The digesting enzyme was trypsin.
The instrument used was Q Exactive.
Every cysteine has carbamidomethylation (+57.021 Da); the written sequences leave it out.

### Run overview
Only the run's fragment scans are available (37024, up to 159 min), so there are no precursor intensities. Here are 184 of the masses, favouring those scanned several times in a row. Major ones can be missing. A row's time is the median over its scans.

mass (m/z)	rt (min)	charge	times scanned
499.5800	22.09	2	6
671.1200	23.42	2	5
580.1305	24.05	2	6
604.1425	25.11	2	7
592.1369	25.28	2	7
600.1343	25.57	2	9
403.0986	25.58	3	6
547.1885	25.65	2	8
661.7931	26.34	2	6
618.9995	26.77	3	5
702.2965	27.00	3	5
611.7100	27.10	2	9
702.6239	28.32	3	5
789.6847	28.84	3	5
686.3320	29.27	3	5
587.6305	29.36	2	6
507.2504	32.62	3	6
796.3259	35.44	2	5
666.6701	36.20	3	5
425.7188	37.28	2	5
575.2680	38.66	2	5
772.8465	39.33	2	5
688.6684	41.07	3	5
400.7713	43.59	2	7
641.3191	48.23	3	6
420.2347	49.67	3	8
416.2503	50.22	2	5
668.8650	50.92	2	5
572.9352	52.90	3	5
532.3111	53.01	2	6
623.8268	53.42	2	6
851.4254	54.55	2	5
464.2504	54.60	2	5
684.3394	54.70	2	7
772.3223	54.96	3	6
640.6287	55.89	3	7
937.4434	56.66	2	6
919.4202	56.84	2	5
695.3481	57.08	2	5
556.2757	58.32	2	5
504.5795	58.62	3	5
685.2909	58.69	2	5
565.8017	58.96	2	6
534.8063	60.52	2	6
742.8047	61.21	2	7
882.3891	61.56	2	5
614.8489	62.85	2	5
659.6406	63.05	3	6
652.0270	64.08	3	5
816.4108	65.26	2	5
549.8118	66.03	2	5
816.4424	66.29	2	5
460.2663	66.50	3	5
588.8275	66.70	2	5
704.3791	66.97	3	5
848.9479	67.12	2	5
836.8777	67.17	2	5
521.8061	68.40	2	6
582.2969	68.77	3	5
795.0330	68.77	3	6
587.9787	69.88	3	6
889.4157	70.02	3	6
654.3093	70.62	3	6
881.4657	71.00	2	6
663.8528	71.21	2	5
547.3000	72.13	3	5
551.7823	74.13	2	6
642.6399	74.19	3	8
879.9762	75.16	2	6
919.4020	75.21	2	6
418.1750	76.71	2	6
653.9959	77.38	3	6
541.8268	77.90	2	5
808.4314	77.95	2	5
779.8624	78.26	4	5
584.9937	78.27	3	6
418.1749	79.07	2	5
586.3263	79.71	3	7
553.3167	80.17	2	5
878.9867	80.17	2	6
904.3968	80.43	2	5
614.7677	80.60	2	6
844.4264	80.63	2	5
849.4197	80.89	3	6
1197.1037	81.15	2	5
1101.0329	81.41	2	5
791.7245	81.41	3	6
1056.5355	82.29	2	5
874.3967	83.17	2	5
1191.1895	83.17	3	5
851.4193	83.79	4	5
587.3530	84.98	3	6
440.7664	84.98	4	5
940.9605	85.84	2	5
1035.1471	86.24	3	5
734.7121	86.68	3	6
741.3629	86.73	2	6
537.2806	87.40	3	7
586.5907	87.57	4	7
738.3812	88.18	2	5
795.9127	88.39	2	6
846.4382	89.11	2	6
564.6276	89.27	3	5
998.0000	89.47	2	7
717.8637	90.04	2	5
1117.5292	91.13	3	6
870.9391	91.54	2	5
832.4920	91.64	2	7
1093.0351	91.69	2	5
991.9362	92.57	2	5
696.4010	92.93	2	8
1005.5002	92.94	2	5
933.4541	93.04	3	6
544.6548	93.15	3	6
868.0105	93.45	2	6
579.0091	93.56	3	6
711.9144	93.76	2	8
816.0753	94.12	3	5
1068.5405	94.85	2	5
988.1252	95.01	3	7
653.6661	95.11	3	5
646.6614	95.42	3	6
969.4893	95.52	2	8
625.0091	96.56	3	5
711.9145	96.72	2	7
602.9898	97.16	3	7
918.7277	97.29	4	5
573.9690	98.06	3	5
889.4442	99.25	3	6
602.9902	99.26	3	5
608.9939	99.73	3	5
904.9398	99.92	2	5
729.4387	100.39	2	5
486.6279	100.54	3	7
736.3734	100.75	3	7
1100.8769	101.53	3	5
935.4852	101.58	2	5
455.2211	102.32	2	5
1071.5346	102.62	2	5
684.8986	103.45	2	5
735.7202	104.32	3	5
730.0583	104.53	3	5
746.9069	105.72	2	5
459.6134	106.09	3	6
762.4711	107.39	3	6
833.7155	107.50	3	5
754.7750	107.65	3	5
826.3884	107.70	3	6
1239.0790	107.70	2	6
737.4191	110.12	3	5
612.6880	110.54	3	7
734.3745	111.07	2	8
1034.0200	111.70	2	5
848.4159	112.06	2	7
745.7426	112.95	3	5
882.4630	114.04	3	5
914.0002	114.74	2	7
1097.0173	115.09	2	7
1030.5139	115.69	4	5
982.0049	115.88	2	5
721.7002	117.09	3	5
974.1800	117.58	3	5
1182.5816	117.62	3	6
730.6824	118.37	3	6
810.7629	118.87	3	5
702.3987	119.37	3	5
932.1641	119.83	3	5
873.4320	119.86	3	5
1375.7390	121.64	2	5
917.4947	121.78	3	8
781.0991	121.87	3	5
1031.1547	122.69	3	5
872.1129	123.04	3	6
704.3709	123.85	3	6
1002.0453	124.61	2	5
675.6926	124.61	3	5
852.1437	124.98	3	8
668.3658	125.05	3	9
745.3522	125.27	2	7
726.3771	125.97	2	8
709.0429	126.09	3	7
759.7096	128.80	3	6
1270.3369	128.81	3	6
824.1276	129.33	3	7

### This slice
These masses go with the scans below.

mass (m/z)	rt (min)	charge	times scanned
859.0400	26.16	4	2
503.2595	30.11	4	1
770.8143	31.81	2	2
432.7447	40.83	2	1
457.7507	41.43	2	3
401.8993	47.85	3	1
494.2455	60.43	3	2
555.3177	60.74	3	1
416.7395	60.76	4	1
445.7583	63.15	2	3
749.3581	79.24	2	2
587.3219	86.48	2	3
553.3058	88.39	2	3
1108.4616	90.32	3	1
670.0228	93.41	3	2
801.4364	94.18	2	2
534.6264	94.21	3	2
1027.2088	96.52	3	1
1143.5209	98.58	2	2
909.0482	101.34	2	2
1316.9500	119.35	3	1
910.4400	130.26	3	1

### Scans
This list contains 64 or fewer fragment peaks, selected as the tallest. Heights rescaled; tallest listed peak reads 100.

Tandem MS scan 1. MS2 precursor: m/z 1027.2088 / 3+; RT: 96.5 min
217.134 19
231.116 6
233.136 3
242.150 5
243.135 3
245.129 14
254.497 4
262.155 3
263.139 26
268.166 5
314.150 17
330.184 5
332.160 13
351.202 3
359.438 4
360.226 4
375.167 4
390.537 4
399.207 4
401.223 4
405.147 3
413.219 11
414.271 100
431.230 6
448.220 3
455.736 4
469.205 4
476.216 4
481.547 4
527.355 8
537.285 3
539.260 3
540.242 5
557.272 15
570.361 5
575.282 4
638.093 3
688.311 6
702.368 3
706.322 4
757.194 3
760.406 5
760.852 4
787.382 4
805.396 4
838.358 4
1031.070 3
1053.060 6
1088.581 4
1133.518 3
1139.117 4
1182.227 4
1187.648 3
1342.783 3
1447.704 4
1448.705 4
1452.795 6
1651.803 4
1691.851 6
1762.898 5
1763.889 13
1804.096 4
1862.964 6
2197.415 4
Ion assignments:
m/z 414.27: y4
m/z 527.36: y5
m/z 1452.80: y14
m/z 1053.06: y21^2+
m/z 1088.58: y22^2+
m/z 1187.65: y24^2+
m/z 476.22: b5
m/z 575.28: b6
m/z 706.32: b7
m/z 805.40: b8
m/z 557.27: b6-H2O
m/z 688.31: b7-H2O
m/z 787.38: b8-H2O
m/z 448.22: a5
m/z 242.15: internal AIG
m/z 268.17: internal VAP
m/z 314.15: internal SPF-H2O
m/z 330.18: internal VMV
m/z 332.16: internal SPF
m/z 401.22: internal MVVA
m/z 431.23: internal PFSV
m/z 469.21: internal PEAGN
m/z 540.24: internal PEAGNA
Proposed peptide: GSPFSVMVVAPEAGNAIGRPCGVGLEIPGLK, fairly confident, 90%

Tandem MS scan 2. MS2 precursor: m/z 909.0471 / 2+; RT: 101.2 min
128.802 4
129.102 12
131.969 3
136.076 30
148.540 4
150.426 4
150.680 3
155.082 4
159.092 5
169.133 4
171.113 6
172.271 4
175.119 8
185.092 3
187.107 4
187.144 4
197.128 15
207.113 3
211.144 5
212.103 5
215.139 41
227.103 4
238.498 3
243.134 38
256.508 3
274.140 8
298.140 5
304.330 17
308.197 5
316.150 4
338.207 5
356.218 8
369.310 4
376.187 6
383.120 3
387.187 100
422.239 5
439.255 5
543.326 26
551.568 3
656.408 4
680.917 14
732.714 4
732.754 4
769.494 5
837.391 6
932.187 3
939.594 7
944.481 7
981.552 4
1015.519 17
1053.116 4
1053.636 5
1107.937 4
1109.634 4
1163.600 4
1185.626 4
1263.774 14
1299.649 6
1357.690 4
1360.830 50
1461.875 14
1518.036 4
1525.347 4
Ion assignments:
m/z 175.12: y1
m/z 543.33: y5
m/z 656.41: y6
m/z 769.49: y7
m/z 939.59: y9
m/z 1053.64: y10
m/z 1263.77: y12
m/z 1360.83: y13
m/z 680.92: y13^2+
m/z 1461.88: y14
m/z 243.13: b2
m/z 356.22: b3
m/z 338.21: b3-H2O
m/z 439.26: b4-H2O
m/z 215.14: a2
m/z 308.20: internal PPL
m/z 422.24: internal PPLN
Proposed peptide: ELITPPLNGLILPGITR, confident, 99%

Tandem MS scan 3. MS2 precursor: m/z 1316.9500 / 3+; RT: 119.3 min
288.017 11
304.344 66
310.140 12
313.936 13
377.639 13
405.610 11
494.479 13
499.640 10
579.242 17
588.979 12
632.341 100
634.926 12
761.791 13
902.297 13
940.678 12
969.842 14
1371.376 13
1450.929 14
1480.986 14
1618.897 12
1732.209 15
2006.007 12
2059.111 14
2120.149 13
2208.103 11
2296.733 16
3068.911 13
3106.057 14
Ion assignments: none made
Proposed peptide: not identified

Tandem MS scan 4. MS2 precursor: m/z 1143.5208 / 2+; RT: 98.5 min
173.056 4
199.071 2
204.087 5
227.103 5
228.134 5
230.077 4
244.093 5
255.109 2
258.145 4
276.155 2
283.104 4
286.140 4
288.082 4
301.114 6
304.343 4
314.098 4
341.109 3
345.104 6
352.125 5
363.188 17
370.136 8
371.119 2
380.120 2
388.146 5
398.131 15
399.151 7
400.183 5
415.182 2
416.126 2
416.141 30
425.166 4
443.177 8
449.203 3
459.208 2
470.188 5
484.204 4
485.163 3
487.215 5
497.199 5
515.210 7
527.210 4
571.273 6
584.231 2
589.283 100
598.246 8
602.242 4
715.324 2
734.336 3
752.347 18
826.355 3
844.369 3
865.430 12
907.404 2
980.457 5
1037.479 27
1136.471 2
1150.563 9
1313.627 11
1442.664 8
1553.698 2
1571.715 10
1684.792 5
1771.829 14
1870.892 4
Ion assignments:
m/z 276.16: y2
m/z 363.19: y3
m/z 589.28: y5
m/z 752.35: y6
m/z 865.43: y7
m/z 980.46: y8
m/z 1037.48: y9
m/z 1150.56: y10
m/z 1313.63: y11
m/z 1442.66: y12
m/z 1571.72: y13
m/z 1684.79: y14
m/z 1771.83: y15
m/z 1870.89: y16
m/z 173.06: b2
m/z 288.08: b3
m/z 345.10: b4
m/z 416.14: b5
m/z 515.21: b6
m/z 602.24: b7
m/z 715.32: b8
m/z 844.37: b9
m/z 1136.47: b11
m/z 258.15: y2-H2O
m/z 571.27: y5-H2O
m/z 734.34: y6-H2O
m/z 1553.70: y13-H2O
m/z 398.13: b5-H2O
m/z 497.20: b6-H2O
m/z 584.23: b7-H2O
m/z 826.36: b9-H2O
m/z 388.15: a5
m/z 487.22: a6
m/z 227.10: internal PE
m/z 228.13: internal GAV
m/z 230.08: internal GDG
m/z 244.09: internal DGA
m/z 286.14: internal LGD
m/z 301.11: internal GDGA
m/z 443.18: internal PESE
m/z 449.20: internal YLGD
m/z 459.21: internal SLEE
Proposed peptide: DGDGAVSLEEYLGDLYPESEK, confident, 99%

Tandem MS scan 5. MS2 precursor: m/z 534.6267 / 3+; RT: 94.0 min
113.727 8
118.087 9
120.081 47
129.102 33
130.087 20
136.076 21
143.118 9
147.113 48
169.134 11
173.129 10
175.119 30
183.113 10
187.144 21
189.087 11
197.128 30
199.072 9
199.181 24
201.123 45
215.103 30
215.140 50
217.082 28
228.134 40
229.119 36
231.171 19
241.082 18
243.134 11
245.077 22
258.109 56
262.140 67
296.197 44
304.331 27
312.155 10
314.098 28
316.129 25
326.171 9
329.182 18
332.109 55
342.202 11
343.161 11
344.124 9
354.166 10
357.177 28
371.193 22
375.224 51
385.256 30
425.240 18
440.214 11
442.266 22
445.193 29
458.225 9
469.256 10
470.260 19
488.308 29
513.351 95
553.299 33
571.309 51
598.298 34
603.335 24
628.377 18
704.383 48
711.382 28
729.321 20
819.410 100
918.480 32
Ion assignments:
m/z 147.11: y1
m/z 262.14: y2
m/z 375.22: y3
m/z 488.31: y4
m/z 603.34: y5
m/z 704.38: y6
m/z 819.41: y7
m/z 918.48: y8
m/z 215.14: b2
m/z 442.27: b4
m/z 571.31: b5
m/z 129.10: y1-H2O
m/z 130.09: y1-NH3
m/z 197.13: b2-H2O
m/z 296.20: b3-H2O
m/z 425.24: b4-NH3
m/z 553.30: b5-H2O
m/z 187.14: a2
m/z 314.10: internal DTD-H2O
m/z 329.18: internal TVQ
m/z 332.11: internal DTD
m/z 342.20: internal EIV
m/z 357.18: internal VQE
m/z 371.19: internal QEI
m/z 445.19: internal DTDL
m/z 458.23: internal TVQE
m/z 470.26: internal VQEI
Proposed peptide: LTVQEIVDTDLLDK, confident, 99%

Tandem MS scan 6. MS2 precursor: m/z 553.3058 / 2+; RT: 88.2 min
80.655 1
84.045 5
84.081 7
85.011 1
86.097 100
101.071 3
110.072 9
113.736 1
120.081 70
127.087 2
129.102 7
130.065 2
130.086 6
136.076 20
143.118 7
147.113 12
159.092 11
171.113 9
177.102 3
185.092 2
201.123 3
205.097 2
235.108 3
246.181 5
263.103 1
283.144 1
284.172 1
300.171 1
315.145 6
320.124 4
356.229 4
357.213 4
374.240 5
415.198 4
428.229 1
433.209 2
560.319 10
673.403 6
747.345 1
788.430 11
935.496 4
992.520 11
Ion assignments:
m/z 147.11: y1
m/z 246.18: y2
m/z 374.24: y3
m/z 560.32: y4
m/z 673.40: y5
m/z 788.43: y6
m/z 935.50: y7
m/z 992.52: y8
m/z 171.11: b2
m/z 433.21: b4
m/z 129.10: y1-H2O
m/z 130.09: y1-NH3
m/z 356.23: y3-H2O
m/z 357.21: y3-NH3
m/z 300.17: b3-H2O
m/z 415.20: b4-H2O
m/z 143.12: a2
m/z 177.10: internal GF-CO
m/z 205.10: internal GF
m/z 235.11: internal FD-CO
m/z 263.10: internal FD
m/z 315.15: internal WQ
m/z 320.12: internal GFD
m/z 428.23: internal LWQ
m/z 84.05: imm. Q-NH3
m/z 84.08: imm. K-NH3
m/z 86.10: imm. L/I
m/z 101.07: imm. Q
m/z 120.08: imm. F
m/z 159.09: imm. W
Proposed peptide: LGFDLWQVK, leaning, 80%; else IGFDLWQVK, doubtful, 15%

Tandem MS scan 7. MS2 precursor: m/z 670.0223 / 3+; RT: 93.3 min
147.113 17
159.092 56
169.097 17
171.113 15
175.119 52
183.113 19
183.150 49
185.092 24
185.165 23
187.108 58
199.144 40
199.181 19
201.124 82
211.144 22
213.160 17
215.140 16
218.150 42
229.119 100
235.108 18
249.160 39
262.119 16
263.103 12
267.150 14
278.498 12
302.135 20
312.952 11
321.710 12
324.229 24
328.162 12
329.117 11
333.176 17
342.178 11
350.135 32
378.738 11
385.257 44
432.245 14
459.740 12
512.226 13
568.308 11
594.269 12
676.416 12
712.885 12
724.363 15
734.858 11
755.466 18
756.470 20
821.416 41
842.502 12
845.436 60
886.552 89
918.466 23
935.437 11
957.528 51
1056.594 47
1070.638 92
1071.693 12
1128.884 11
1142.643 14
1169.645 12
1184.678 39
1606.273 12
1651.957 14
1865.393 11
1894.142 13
Ion assignments:
m/z 147.11: y1
m/z 218.15: y2
m/z 333.18: y3
m/z 432.25: y4
m/z 755.47: y7
m/z 842.50: y8
m/z 957.53: y9
m/z 1056.59: y10
m/z 512.23: b5
m/z 201.12: y2-NH3
m/z 594.27: b6-NH3
m/z 935.44: b9-NH3
m/z 302.14: internal VDS
m/z 324.23: internal PII
m/z 328.16: internal VNN
m/z 342.18: internal NNI
m/z 159.09: imm. W
Proposed peptide: GGPNWVNNIVDSPIIVDAK, confident, 99%

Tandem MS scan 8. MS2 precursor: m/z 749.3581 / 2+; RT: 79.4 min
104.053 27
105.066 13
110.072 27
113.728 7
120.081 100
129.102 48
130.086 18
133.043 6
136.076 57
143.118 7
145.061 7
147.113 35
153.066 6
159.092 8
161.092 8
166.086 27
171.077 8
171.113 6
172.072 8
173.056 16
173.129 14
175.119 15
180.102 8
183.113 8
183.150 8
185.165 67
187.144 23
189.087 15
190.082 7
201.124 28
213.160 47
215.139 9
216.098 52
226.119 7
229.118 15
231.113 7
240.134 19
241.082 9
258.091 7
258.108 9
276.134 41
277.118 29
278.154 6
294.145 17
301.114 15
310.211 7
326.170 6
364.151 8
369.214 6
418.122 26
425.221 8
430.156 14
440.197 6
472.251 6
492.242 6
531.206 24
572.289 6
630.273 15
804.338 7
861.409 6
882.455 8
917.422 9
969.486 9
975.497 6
Ion assignments:
m/z 147.11: y1
m/z 278.15: y2
m/z 425.22: y3
m/z 572.29: y4
m/z 882.46: y7
m/z 969.49: y8
m/z 173.06: b2
m/z 301.11: b3
m/z 430.16: b4
m/z 129.10: y1-H2O
m/z 130.09: y1-NH3
m/z 145.06: a2
m/z 104.05: imm. M
m/z 120.08: imm. F
Proposed peptide: DGQEVSPNVFFMK, confident, 99%

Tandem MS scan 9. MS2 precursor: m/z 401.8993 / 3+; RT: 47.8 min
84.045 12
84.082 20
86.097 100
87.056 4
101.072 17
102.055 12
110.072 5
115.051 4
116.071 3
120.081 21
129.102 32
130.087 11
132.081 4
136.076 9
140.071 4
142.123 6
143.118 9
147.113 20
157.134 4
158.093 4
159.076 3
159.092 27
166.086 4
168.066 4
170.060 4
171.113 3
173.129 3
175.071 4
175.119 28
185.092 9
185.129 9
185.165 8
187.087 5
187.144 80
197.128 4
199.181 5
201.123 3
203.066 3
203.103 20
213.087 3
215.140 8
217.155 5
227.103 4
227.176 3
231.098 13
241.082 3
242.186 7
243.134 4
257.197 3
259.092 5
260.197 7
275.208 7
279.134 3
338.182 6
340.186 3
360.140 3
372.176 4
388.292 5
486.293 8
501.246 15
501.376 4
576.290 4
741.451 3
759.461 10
Ion assignments:
m/z 147.11: y1
m/z 275.21: y2
m/z 388.29: y3
m/z 501.38: y4
m/z 759.46: y6
m/z 215.14: b2
m/z 129.10: y1-H2O
m/z 130.09: y1-NH3
m/z 257.20: y2-H2O
m/z 741.45: y6-H2O
m/z 197.13: b2-H2O
m/z 187.14: a2
m/z 360.14: internal TEE
m/z 372.18: internal EEL
m/z 84.05: imm. E-H2O
m/z 84.08: imm. K-NH3
m/z 86.10: imm. L/I
m/z 102.06: imm. E
Proposed peptide: TITEEELLKK, fairly confident, 95%

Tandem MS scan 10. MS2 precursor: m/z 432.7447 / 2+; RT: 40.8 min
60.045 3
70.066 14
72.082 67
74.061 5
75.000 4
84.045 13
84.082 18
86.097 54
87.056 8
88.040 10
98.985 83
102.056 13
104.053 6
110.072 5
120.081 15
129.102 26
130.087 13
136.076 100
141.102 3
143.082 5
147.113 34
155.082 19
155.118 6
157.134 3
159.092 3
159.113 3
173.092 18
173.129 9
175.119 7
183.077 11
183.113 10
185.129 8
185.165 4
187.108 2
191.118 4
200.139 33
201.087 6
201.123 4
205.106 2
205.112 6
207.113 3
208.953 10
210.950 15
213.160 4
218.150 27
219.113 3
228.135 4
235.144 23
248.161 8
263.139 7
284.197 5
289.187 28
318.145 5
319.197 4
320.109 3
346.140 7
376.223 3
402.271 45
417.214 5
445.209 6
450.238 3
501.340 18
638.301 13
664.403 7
Ion assignments:
m/z 147.11: y1
m/z 218.15: y2
m/z 289.19: y3
m/z 402.27: y4
m/z 501.34: y5
m/z 664.40: y6
m/z 201.09: b2
m/z 129.10: y1-H2O
m/z 130.09: y1-NH3
m/z 200.14: y2-H2O
m/z 201.12: y2-NH3
m/z 183.08: b2-H2O
m/z 346.14: b3-H2O
m/z 445.21: b4-H2O
m/z 102.06: a1
m/z 173.09: a2
m/z 143.08: internal AA
m/z 157.13: internal IA-CO
m/z 185.13: internal IA
m/z 185.17: internal VI-CO
m/z 213.16: internal VI
m/z 235.14: internal YV-CO
m/z 263.14: internal YV
m/z 284.20: internal VIA
m/z 376.22: internal YVI
m/z 72.08: imm. V
m/z 84.05: imm. E-H2O
m/z 84.08: imm. K-NH3
m/z 86.10: imm. L/I
m/z 136.08: imm. Y
Proposed peptide: EAYVIAAK, confident, 98%

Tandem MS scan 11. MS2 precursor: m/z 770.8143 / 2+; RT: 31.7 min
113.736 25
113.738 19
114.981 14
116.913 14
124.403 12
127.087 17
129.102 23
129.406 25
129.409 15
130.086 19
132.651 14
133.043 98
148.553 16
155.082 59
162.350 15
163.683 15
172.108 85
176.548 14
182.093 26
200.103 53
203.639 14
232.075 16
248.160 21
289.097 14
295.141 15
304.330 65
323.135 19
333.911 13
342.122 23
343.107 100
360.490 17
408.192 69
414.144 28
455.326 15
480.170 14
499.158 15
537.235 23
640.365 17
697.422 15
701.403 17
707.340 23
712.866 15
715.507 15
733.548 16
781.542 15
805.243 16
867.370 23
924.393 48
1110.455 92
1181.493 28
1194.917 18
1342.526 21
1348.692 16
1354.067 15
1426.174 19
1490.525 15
Ion assignments:
m/z 248.16: y2
m/z 408.19: y3
m/z 537.24: y4
m/z 707.34: y6
m/z 867.37: y7
m/z 924.39: y8
m/z 1110.46: y10
m/z 1181.49: y11
m/z 200.10: b2
m/z 129.10: y1-H2O
m/z 130.09: y1-NH3
m/z 182.09: b2-H2O
m/z 342.12: b3-H2O
m/z 343.11: b3-NH3
m/z 414.14: b4-NH3
m/z 172.11: a2
m/z 232.08: internal AC
m/z 289.10: internal CAG
m/z 133.04: imm. C(cam)
Proposed peptide: QACAGEGCGLECTK, confident, 99%

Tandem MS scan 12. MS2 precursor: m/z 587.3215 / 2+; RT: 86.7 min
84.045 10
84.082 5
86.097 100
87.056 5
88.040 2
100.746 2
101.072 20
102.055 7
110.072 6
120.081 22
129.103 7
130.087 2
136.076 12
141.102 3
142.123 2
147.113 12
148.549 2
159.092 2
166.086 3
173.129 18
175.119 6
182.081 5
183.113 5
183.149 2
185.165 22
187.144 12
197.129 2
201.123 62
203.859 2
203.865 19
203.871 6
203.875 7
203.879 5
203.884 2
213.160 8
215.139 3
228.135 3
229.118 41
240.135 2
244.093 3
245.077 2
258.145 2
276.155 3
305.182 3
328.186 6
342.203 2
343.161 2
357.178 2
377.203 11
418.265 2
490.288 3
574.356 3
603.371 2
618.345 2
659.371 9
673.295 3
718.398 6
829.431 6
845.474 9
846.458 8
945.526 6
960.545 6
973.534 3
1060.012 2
Ion assignments:
m/z 147.11: y1
m/z 276.16: y2
m/z 377.20: y3
m/z 490.29: y4
m/z 603.37: y5
m/z 718.40: y6
m/z 846.46: y7
m/z 945.53: y8
m/z 229.12: b2
m/z 328.19: b3
m/z 129.10: y1-H2O
m/z 130.09: y1-NH3
m/z 258.15: y2-H2O
m/z 829.43: y7-NH3
m/z 88.04: a1
m/z 201.12: a2
m/z 185.17: internal LV-CO
m/z 187.14: internal LT-CO
m/z 197.13: internal LT-H2O
m/z 213.16: internal LV
m/z 215.14: internal LT
m/z 228.14: internal VQ
m/z 244.09: internal QD
m/z 342.20: internal DLL
m/z 343.16: internal VQD
m/z 357.18: internal QDL
m/z 84.05: imm. E-H2O
m/z 84.08: imm. K-NH3
m/z 86.10: imm. L/I
m/z 101.07: imm. Q
m/z 102.06: imm. E
Proposed peptide: DLVQDLLTEK, confident, 99%

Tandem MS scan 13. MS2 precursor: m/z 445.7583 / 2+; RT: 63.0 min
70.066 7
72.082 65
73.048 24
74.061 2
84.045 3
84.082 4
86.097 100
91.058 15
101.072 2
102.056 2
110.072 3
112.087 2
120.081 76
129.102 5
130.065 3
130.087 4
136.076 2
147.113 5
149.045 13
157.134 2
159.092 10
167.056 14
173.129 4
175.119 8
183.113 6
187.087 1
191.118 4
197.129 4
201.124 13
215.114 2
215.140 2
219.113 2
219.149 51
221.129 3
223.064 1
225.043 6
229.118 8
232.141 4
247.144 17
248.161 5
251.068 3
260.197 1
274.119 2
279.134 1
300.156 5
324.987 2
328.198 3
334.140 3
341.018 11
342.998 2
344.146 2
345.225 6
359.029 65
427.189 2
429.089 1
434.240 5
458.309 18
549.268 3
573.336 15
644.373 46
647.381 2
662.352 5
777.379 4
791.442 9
Ion assignments:
m/z 175.12: y1
m/z 232.14: y2
m/z 345.23: y3
m/z 458.31: y4
m/z 644.37: y6
m/z 247.14: b2
m/z 215.11: y2-NH3
m/z 328.20: y3-NH3
m/z 219.15: a2
m/z 201.12: internal VE-CO
m/z 229.12: internal VE
m/z 300.16: internal EGL
m/z 72.08: imm. V
m/z 84.05: imm. E-H2O
m/z 86.10: imm. L/I
m/z 102.06: imm. E
m/z 112.09: imm. R-NH3
m/z 120.08: imm. F
Proposed peptide: FVEGLLGR, leaning, 70%

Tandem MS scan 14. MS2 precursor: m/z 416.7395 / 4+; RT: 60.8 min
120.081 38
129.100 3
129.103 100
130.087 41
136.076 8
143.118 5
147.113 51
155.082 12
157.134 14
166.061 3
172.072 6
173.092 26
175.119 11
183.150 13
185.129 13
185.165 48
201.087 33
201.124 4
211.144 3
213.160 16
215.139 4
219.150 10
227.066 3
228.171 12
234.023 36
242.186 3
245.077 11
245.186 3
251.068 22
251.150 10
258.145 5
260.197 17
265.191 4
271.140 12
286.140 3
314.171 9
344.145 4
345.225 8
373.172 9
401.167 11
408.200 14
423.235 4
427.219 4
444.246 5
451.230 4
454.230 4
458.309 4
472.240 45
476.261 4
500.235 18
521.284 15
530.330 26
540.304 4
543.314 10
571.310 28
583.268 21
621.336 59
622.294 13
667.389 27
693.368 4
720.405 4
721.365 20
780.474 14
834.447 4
Ion assignments:
m/z 147.11: y1
m/z 260.20: y2
m/z 530.33: y5
m/z 667.39: y6
m/z 780.47: y7
m/z 228.17: b2
m/z 472.24: b4
m/z 571.31: b5
m/z 129.10: y1-H2O
m/z 130.09: y1-NH3
m/z 242.19: y2-H2O
m/z 211.14: b2-NH3
m/z 454.23: b4-H2O
m/z 444.25: a4
m/z 543.31: a5
m/z 271.14: internal GNV
m/z 314.17: internal IAE
m/z 344.15: internal EDV
m/z 373.17: internal KED
m/z 408.20: internal HGNV
m/z 451.23: internal AELH
Proposed peptide: VKEDVIAELHGNVLK, confident, 99%

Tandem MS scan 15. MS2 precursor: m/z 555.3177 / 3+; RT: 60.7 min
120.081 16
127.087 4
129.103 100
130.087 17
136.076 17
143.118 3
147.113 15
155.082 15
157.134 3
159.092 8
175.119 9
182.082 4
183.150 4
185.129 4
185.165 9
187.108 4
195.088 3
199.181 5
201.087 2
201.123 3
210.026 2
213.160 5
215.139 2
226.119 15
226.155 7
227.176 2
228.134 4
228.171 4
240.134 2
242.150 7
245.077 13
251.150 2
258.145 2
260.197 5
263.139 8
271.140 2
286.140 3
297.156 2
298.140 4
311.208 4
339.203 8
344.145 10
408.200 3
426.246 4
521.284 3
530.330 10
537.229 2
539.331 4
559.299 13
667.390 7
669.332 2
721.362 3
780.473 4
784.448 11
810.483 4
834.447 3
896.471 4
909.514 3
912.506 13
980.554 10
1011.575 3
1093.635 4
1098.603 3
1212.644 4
The same neutral mass as scan 14, in a different charge state and at about the same time. Recurring here: that scan's b2, y1, y2, y5, y6 and y7.
Ion assignments:
m/z 147.11: y1
m/z 260.20: y2
m/z 530.33: y5
m/z 667.39: y6
m/z 780.47: y7
m/z 909.51: y8
m/z 980.55: y9
m/z 1093.64: y10
m/z 228.17: b2
m/z 129.10: y1-H2O
m/z 130.09: y1-NH3
m/z 339.20: b3-H2O
m/z 559.30: b10-NH3^2+
m/z 271.14: internal GNV
m/z 344.15: internal EDV
m/z 408.20: internal HGNV
Proposed peptide: VKEDVIAELHGNVLK, confident, 99%

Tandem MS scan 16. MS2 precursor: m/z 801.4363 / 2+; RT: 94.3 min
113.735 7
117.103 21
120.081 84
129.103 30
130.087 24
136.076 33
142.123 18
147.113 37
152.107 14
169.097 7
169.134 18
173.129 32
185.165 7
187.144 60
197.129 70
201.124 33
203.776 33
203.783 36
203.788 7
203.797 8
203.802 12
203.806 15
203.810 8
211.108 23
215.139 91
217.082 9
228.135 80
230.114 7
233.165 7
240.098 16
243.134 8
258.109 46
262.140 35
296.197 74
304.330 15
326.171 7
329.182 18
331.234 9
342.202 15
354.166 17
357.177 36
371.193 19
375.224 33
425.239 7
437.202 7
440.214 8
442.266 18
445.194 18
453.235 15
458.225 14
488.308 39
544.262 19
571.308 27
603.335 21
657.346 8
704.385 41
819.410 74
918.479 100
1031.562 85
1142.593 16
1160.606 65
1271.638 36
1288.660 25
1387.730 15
Same neutral mass as scan 5, at another charge and at about the same time. The peaks in common include that scan's y1, y2, y3, y4, y5, y6, y7 and y8.
Ion assignments:
m/z 147.11: y1
m/z 262.14: y2
m/z 375.22: y3
m/z 488.31: y4
m/z 603.34: y5
m/z 704.39: y6
m/z 819.41: y7
m/z 918.48: y8
m/z 1031.56: y9
m/z 1160.61: y10
m/z 1288.66: y11
m/z 1387.73: y12
m/z 215.14: b2
m/z 442.27: b4
m/z 571.31: b5
m/z 129.10: y1-H2O
m/z 130.09: y1-NH3
m/z 1142.59: y10-H2O
m/z 1271.64: y11-NH3
m/z 197.13: b2-H2O
m/z 296.20: b3-H2O
m/z 425.24: b4-NH3
m/z 187.14: a2
m/z 173.13: internal TV-CO
m/z 201.12: internal TV
m/z 217.08: internal DT
m/z 228.14: internal VQ
m/z 230.11: internal QE-CO
m/z 240.10: internal QE-H2O
m/z 243.13: internal EI
m/z 258.11: internal QE
m/z 329.18: internal TVQ
m/z 342.20: internal EIV
m/z 357.18: internal VQE
m/z 371.19: internal QEI
m/z 445.19: internal DTDL
m/z 458.23: internal TVQE
Proposed peptide: LTVQEIVDTDLLDK, confident, 99%

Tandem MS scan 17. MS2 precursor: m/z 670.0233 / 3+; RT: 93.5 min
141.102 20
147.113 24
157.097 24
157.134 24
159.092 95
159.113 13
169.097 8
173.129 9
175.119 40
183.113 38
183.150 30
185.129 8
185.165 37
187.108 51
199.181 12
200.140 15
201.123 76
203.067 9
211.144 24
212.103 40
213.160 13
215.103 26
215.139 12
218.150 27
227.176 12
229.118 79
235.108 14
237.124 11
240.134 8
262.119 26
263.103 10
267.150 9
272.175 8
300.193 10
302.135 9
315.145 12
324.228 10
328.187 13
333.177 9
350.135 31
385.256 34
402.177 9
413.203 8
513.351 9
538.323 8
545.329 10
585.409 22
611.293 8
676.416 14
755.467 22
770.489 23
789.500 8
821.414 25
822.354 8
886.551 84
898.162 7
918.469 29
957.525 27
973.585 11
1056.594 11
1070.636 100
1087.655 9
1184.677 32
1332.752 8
The same precursor as scan 7 and at about the same time. Shared peaks include that scan's y1, y2, y3, y7, y9 and y10.
Ion assignments:
m/z 147.11: y1
m/z 218.15: y2
m/z 333.18: y3
m/z 545.33: y5
m/z 755.47: y7
m/z 957.53: y9
m/z 1056.59: y10
m/z 212.10: b3
m/z 611.29: b6
m/z 200.14: y2-H2O
m/z 201.12: y2-NH3
m/z 822.35: b8-NH3
m/z 302.14: internal VDS
m/z 324.23: internal PII
m/z 328.19: internal IVD
m/z 413.20: internal DSPI
m/z 538.32: internal PIIVD
m/z 159.09: imm. W
Proposed peptide: GGPNWVNNIVDSPIIVDAK, confident, 99%

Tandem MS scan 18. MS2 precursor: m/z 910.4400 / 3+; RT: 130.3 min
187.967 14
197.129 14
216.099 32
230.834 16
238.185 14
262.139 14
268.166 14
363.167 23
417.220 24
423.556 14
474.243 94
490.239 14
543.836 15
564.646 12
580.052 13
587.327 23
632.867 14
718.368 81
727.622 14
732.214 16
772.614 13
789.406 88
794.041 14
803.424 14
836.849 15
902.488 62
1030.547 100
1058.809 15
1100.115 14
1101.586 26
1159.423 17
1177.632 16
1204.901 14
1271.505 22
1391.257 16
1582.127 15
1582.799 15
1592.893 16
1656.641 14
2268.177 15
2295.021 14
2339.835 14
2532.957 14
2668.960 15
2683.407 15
Ion assignments:
m/z 417.22: y4
m/z 474.24: y5
m/z 587.33: y6
m/z 718.37: y7
m/z 789.41: y8
m/z 902.49: y9
m/z 1030.55: y11
m/z 1101.59: y12
m/z 216.10: b2
m/z 363.17: b3
m/z 1271.51: b11
Proposed peptide: TNFSGDEYEDLLTAAAGALAMLGGGQR at M+1, fairly confident, 90%

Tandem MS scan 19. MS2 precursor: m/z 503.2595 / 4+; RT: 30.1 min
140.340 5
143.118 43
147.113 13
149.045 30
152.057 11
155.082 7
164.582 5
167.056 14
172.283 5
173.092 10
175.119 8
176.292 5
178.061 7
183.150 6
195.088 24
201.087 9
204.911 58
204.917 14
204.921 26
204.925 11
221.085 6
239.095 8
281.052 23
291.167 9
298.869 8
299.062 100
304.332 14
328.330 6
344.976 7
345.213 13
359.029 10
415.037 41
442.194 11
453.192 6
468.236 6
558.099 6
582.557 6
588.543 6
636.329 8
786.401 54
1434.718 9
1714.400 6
Ion assignments: none made
Proposed peptide: no reliable match

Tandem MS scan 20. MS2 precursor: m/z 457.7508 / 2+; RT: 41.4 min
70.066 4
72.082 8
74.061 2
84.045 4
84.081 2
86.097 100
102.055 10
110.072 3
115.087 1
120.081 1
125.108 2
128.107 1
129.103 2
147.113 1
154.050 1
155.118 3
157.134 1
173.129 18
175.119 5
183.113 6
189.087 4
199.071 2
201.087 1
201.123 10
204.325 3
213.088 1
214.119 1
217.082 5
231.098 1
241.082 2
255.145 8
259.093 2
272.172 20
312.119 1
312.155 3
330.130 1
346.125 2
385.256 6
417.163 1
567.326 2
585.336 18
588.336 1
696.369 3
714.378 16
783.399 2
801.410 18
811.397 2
Ion assignments:
m/z 175.12: y1
m/z 272.17: y2
m/z 385.26: y3
m/z 585.34: y5
m/z 714.38: y6
m/z 801.41: y7
m/z 201.12: b2
m/z 255.15: y2-NH3
m/z 567.33: y5-H2O
m/z 696.37: y6-H2O
m/z 783.40: y7-H2O
m/z 183.11: b2-H2O
m/z 312.16: b3-H2O
m/z 173.13: a2
m/z 189.09: internal SE-CO
m/z 199.07: internal SE-H2O
m/z 201.09: internal EA
m/z 217.08: internal SE
m/z 231.10: internal EE-CO
m/z 241.08: internal EE-H2O
m/z 259.09: internal EE
m/z 312.12: internal EEA-H2O
m/z 330.13: internal EEA
m/z 346.13: internal SEE
m/z 417.16: internal SEEA
m/z 70.07: imm. P
m/z 84.05: imm. E-H2O
m/z 86.10: imm. L/I
m/z 102.06: imm. E
Proposed peptide: LSEEALPR, confident, 99%

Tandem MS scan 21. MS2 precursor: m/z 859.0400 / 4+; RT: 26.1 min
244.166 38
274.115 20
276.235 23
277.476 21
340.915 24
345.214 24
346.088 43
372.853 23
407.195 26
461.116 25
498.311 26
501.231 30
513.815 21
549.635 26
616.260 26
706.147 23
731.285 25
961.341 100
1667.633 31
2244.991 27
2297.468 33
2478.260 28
Ion assignments:
m/z 244.17: y2
m/z 345.21: y3
m/z 501.23: b5
m/z 616.26: b6
m/z 731.29: b7
m/z 961.34: b9
m/z 346.09: internal DDD
m/z 461.12: internal DDDD
Proposed peptide: KADDADDDDADDDDDDDDDSDDDDDDDKTPK at M+1, tentative, 60%

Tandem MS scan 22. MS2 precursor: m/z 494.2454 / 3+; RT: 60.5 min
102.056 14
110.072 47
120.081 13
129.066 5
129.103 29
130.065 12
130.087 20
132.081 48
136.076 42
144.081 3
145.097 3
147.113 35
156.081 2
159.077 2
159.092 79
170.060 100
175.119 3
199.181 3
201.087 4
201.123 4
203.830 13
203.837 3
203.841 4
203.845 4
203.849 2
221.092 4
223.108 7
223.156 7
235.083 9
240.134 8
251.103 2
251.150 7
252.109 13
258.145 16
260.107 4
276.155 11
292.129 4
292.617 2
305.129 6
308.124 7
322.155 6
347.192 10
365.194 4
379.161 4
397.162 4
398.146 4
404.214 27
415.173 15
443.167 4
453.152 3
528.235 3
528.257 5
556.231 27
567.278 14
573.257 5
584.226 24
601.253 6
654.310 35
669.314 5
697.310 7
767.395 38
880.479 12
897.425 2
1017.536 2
Ion assignments:
m/z 147.11: y1
m/z 276.16: y2
m/z 347.19: y3
m/z 404.21: y4
m/z 567.28: y5
m/z 654.31: y6
m/z 767.40: y7
m/z 880.48: y8
m/z 1017.54: y9
m/z 601.25: b4
m/z 129.10: y1-H2O
m/z 130.09: y1-NH3
m/z 258.15: y2-H2O
m/z 584.23: b4-NH3
m/z 292.62: b4-NH3^2+
m/z 697.31: b5-NH3
m/z 897.43: b7-NH3
m/z 322.16: a2
m/z 573.26: a4
m/z 129.07: internal GA
m/z 201.09: internal AE
m/z 201.12: internal LS
m/z 221.09: internal YG
m/z 223.11: internal SY-CO
m/z 223.16: internal HI-CO
m/z 251.10: internal SY
m/z 251.15: internal HI
m/z 252.11: internal NH
m/z 292.13: internal YGA
m/z 308.12: internal SYG
m/z 365.19: internal NHI
m/z 379.16: internal SYGA
m/z 415.17: internal YNH
m/z 528.26: internal YNHI
m/z 102.06: imm. E
m/z 110.07: imm. H
m/z 136.08: imm. Y
m/z 159.09: imm. W
Proposed peptide: WYNHILSYGAEK, confident, 99%

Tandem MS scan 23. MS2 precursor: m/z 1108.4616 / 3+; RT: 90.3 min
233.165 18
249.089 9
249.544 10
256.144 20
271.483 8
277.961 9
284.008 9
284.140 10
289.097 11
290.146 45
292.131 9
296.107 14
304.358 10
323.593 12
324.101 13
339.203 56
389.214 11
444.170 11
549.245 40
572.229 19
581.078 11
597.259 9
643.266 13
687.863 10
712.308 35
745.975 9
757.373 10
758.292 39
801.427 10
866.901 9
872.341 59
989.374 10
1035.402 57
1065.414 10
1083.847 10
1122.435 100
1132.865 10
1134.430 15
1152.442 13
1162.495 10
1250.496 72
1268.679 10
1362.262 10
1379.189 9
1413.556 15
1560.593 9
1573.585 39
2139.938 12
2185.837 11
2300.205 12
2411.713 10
Ion assignments:
m/z 290.15: y2
m/z 389.21: y3
m/z 549.25: y4
m/z 712.31: y5
m/z 872.34: y6
m/z 1035.40: y7
m/z 1122.44: y8
m/z 1250.50: y9
m/z 1413.56: y10
m/z 1573.59: y11
m/z 1162.50: b10
m/z 233.17: a2
m/z 256.14: internal PW-CO
m/z 284.14: internal PW
m/z 289.10: internal CQ
m/z 292.13: internal YQ
m/z 296.11: internal CY-CO
m/z 324.10: internal CY
m/z 339.20: internal PLQ
m/z 444.17: internal PWC
m/z 572.23: internal PWCQ
m/z 643.27: internal PWCQA
m/z 758.29: internal PWCQAD
Proposed peptide: FIPWCQADGSYSPLQCYQSYCYCVDR, fairly confident, 90%

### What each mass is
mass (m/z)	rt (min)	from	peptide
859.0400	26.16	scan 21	KADDADDDDADDDDDDDDDSDDDDDDDKTPK at M+1 (uncertain)
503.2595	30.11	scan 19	unassigned
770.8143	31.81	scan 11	QACAGEGCGLECTK
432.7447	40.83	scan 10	EAYVIAAK
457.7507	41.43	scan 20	LSEEALPR
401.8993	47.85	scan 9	TITEEELLKK
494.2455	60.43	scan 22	WYNHILSYGAEK
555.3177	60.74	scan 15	VKEDVIAELHGNVLK
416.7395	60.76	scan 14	VKEDVIAELHGNVLK
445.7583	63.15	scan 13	FVEGLLGR (uncertain)
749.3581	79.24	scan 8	DGQEVSPNVFFMK
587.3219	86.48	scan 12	DLVQDLLTEK
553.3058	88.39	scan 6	LGFDLWQVK (I or L uncertain)
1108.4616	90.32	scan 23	FIPWCQADGSYSPLQCYQSYCYCVDR
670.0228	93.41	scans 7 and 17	GGPNWVNNIVDSPIIVDAK
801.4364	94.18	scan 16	LTVQEIVDTDLLDK
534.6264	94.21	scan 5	LTVQEIVDTDLLDK
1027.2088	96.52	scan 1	GSPFSVMVVAPEAGNAIGRPCGVGLEIPGLK
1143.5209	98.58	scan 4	DGDGAVSLEEYLGDLYPESEK
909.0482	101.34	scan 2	ELITPPLNGLILPGITR
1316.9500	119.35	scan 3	unassigned
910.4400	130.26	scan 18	TNFSGDEYEDLLTAAAGALAMLGGGQR at M+1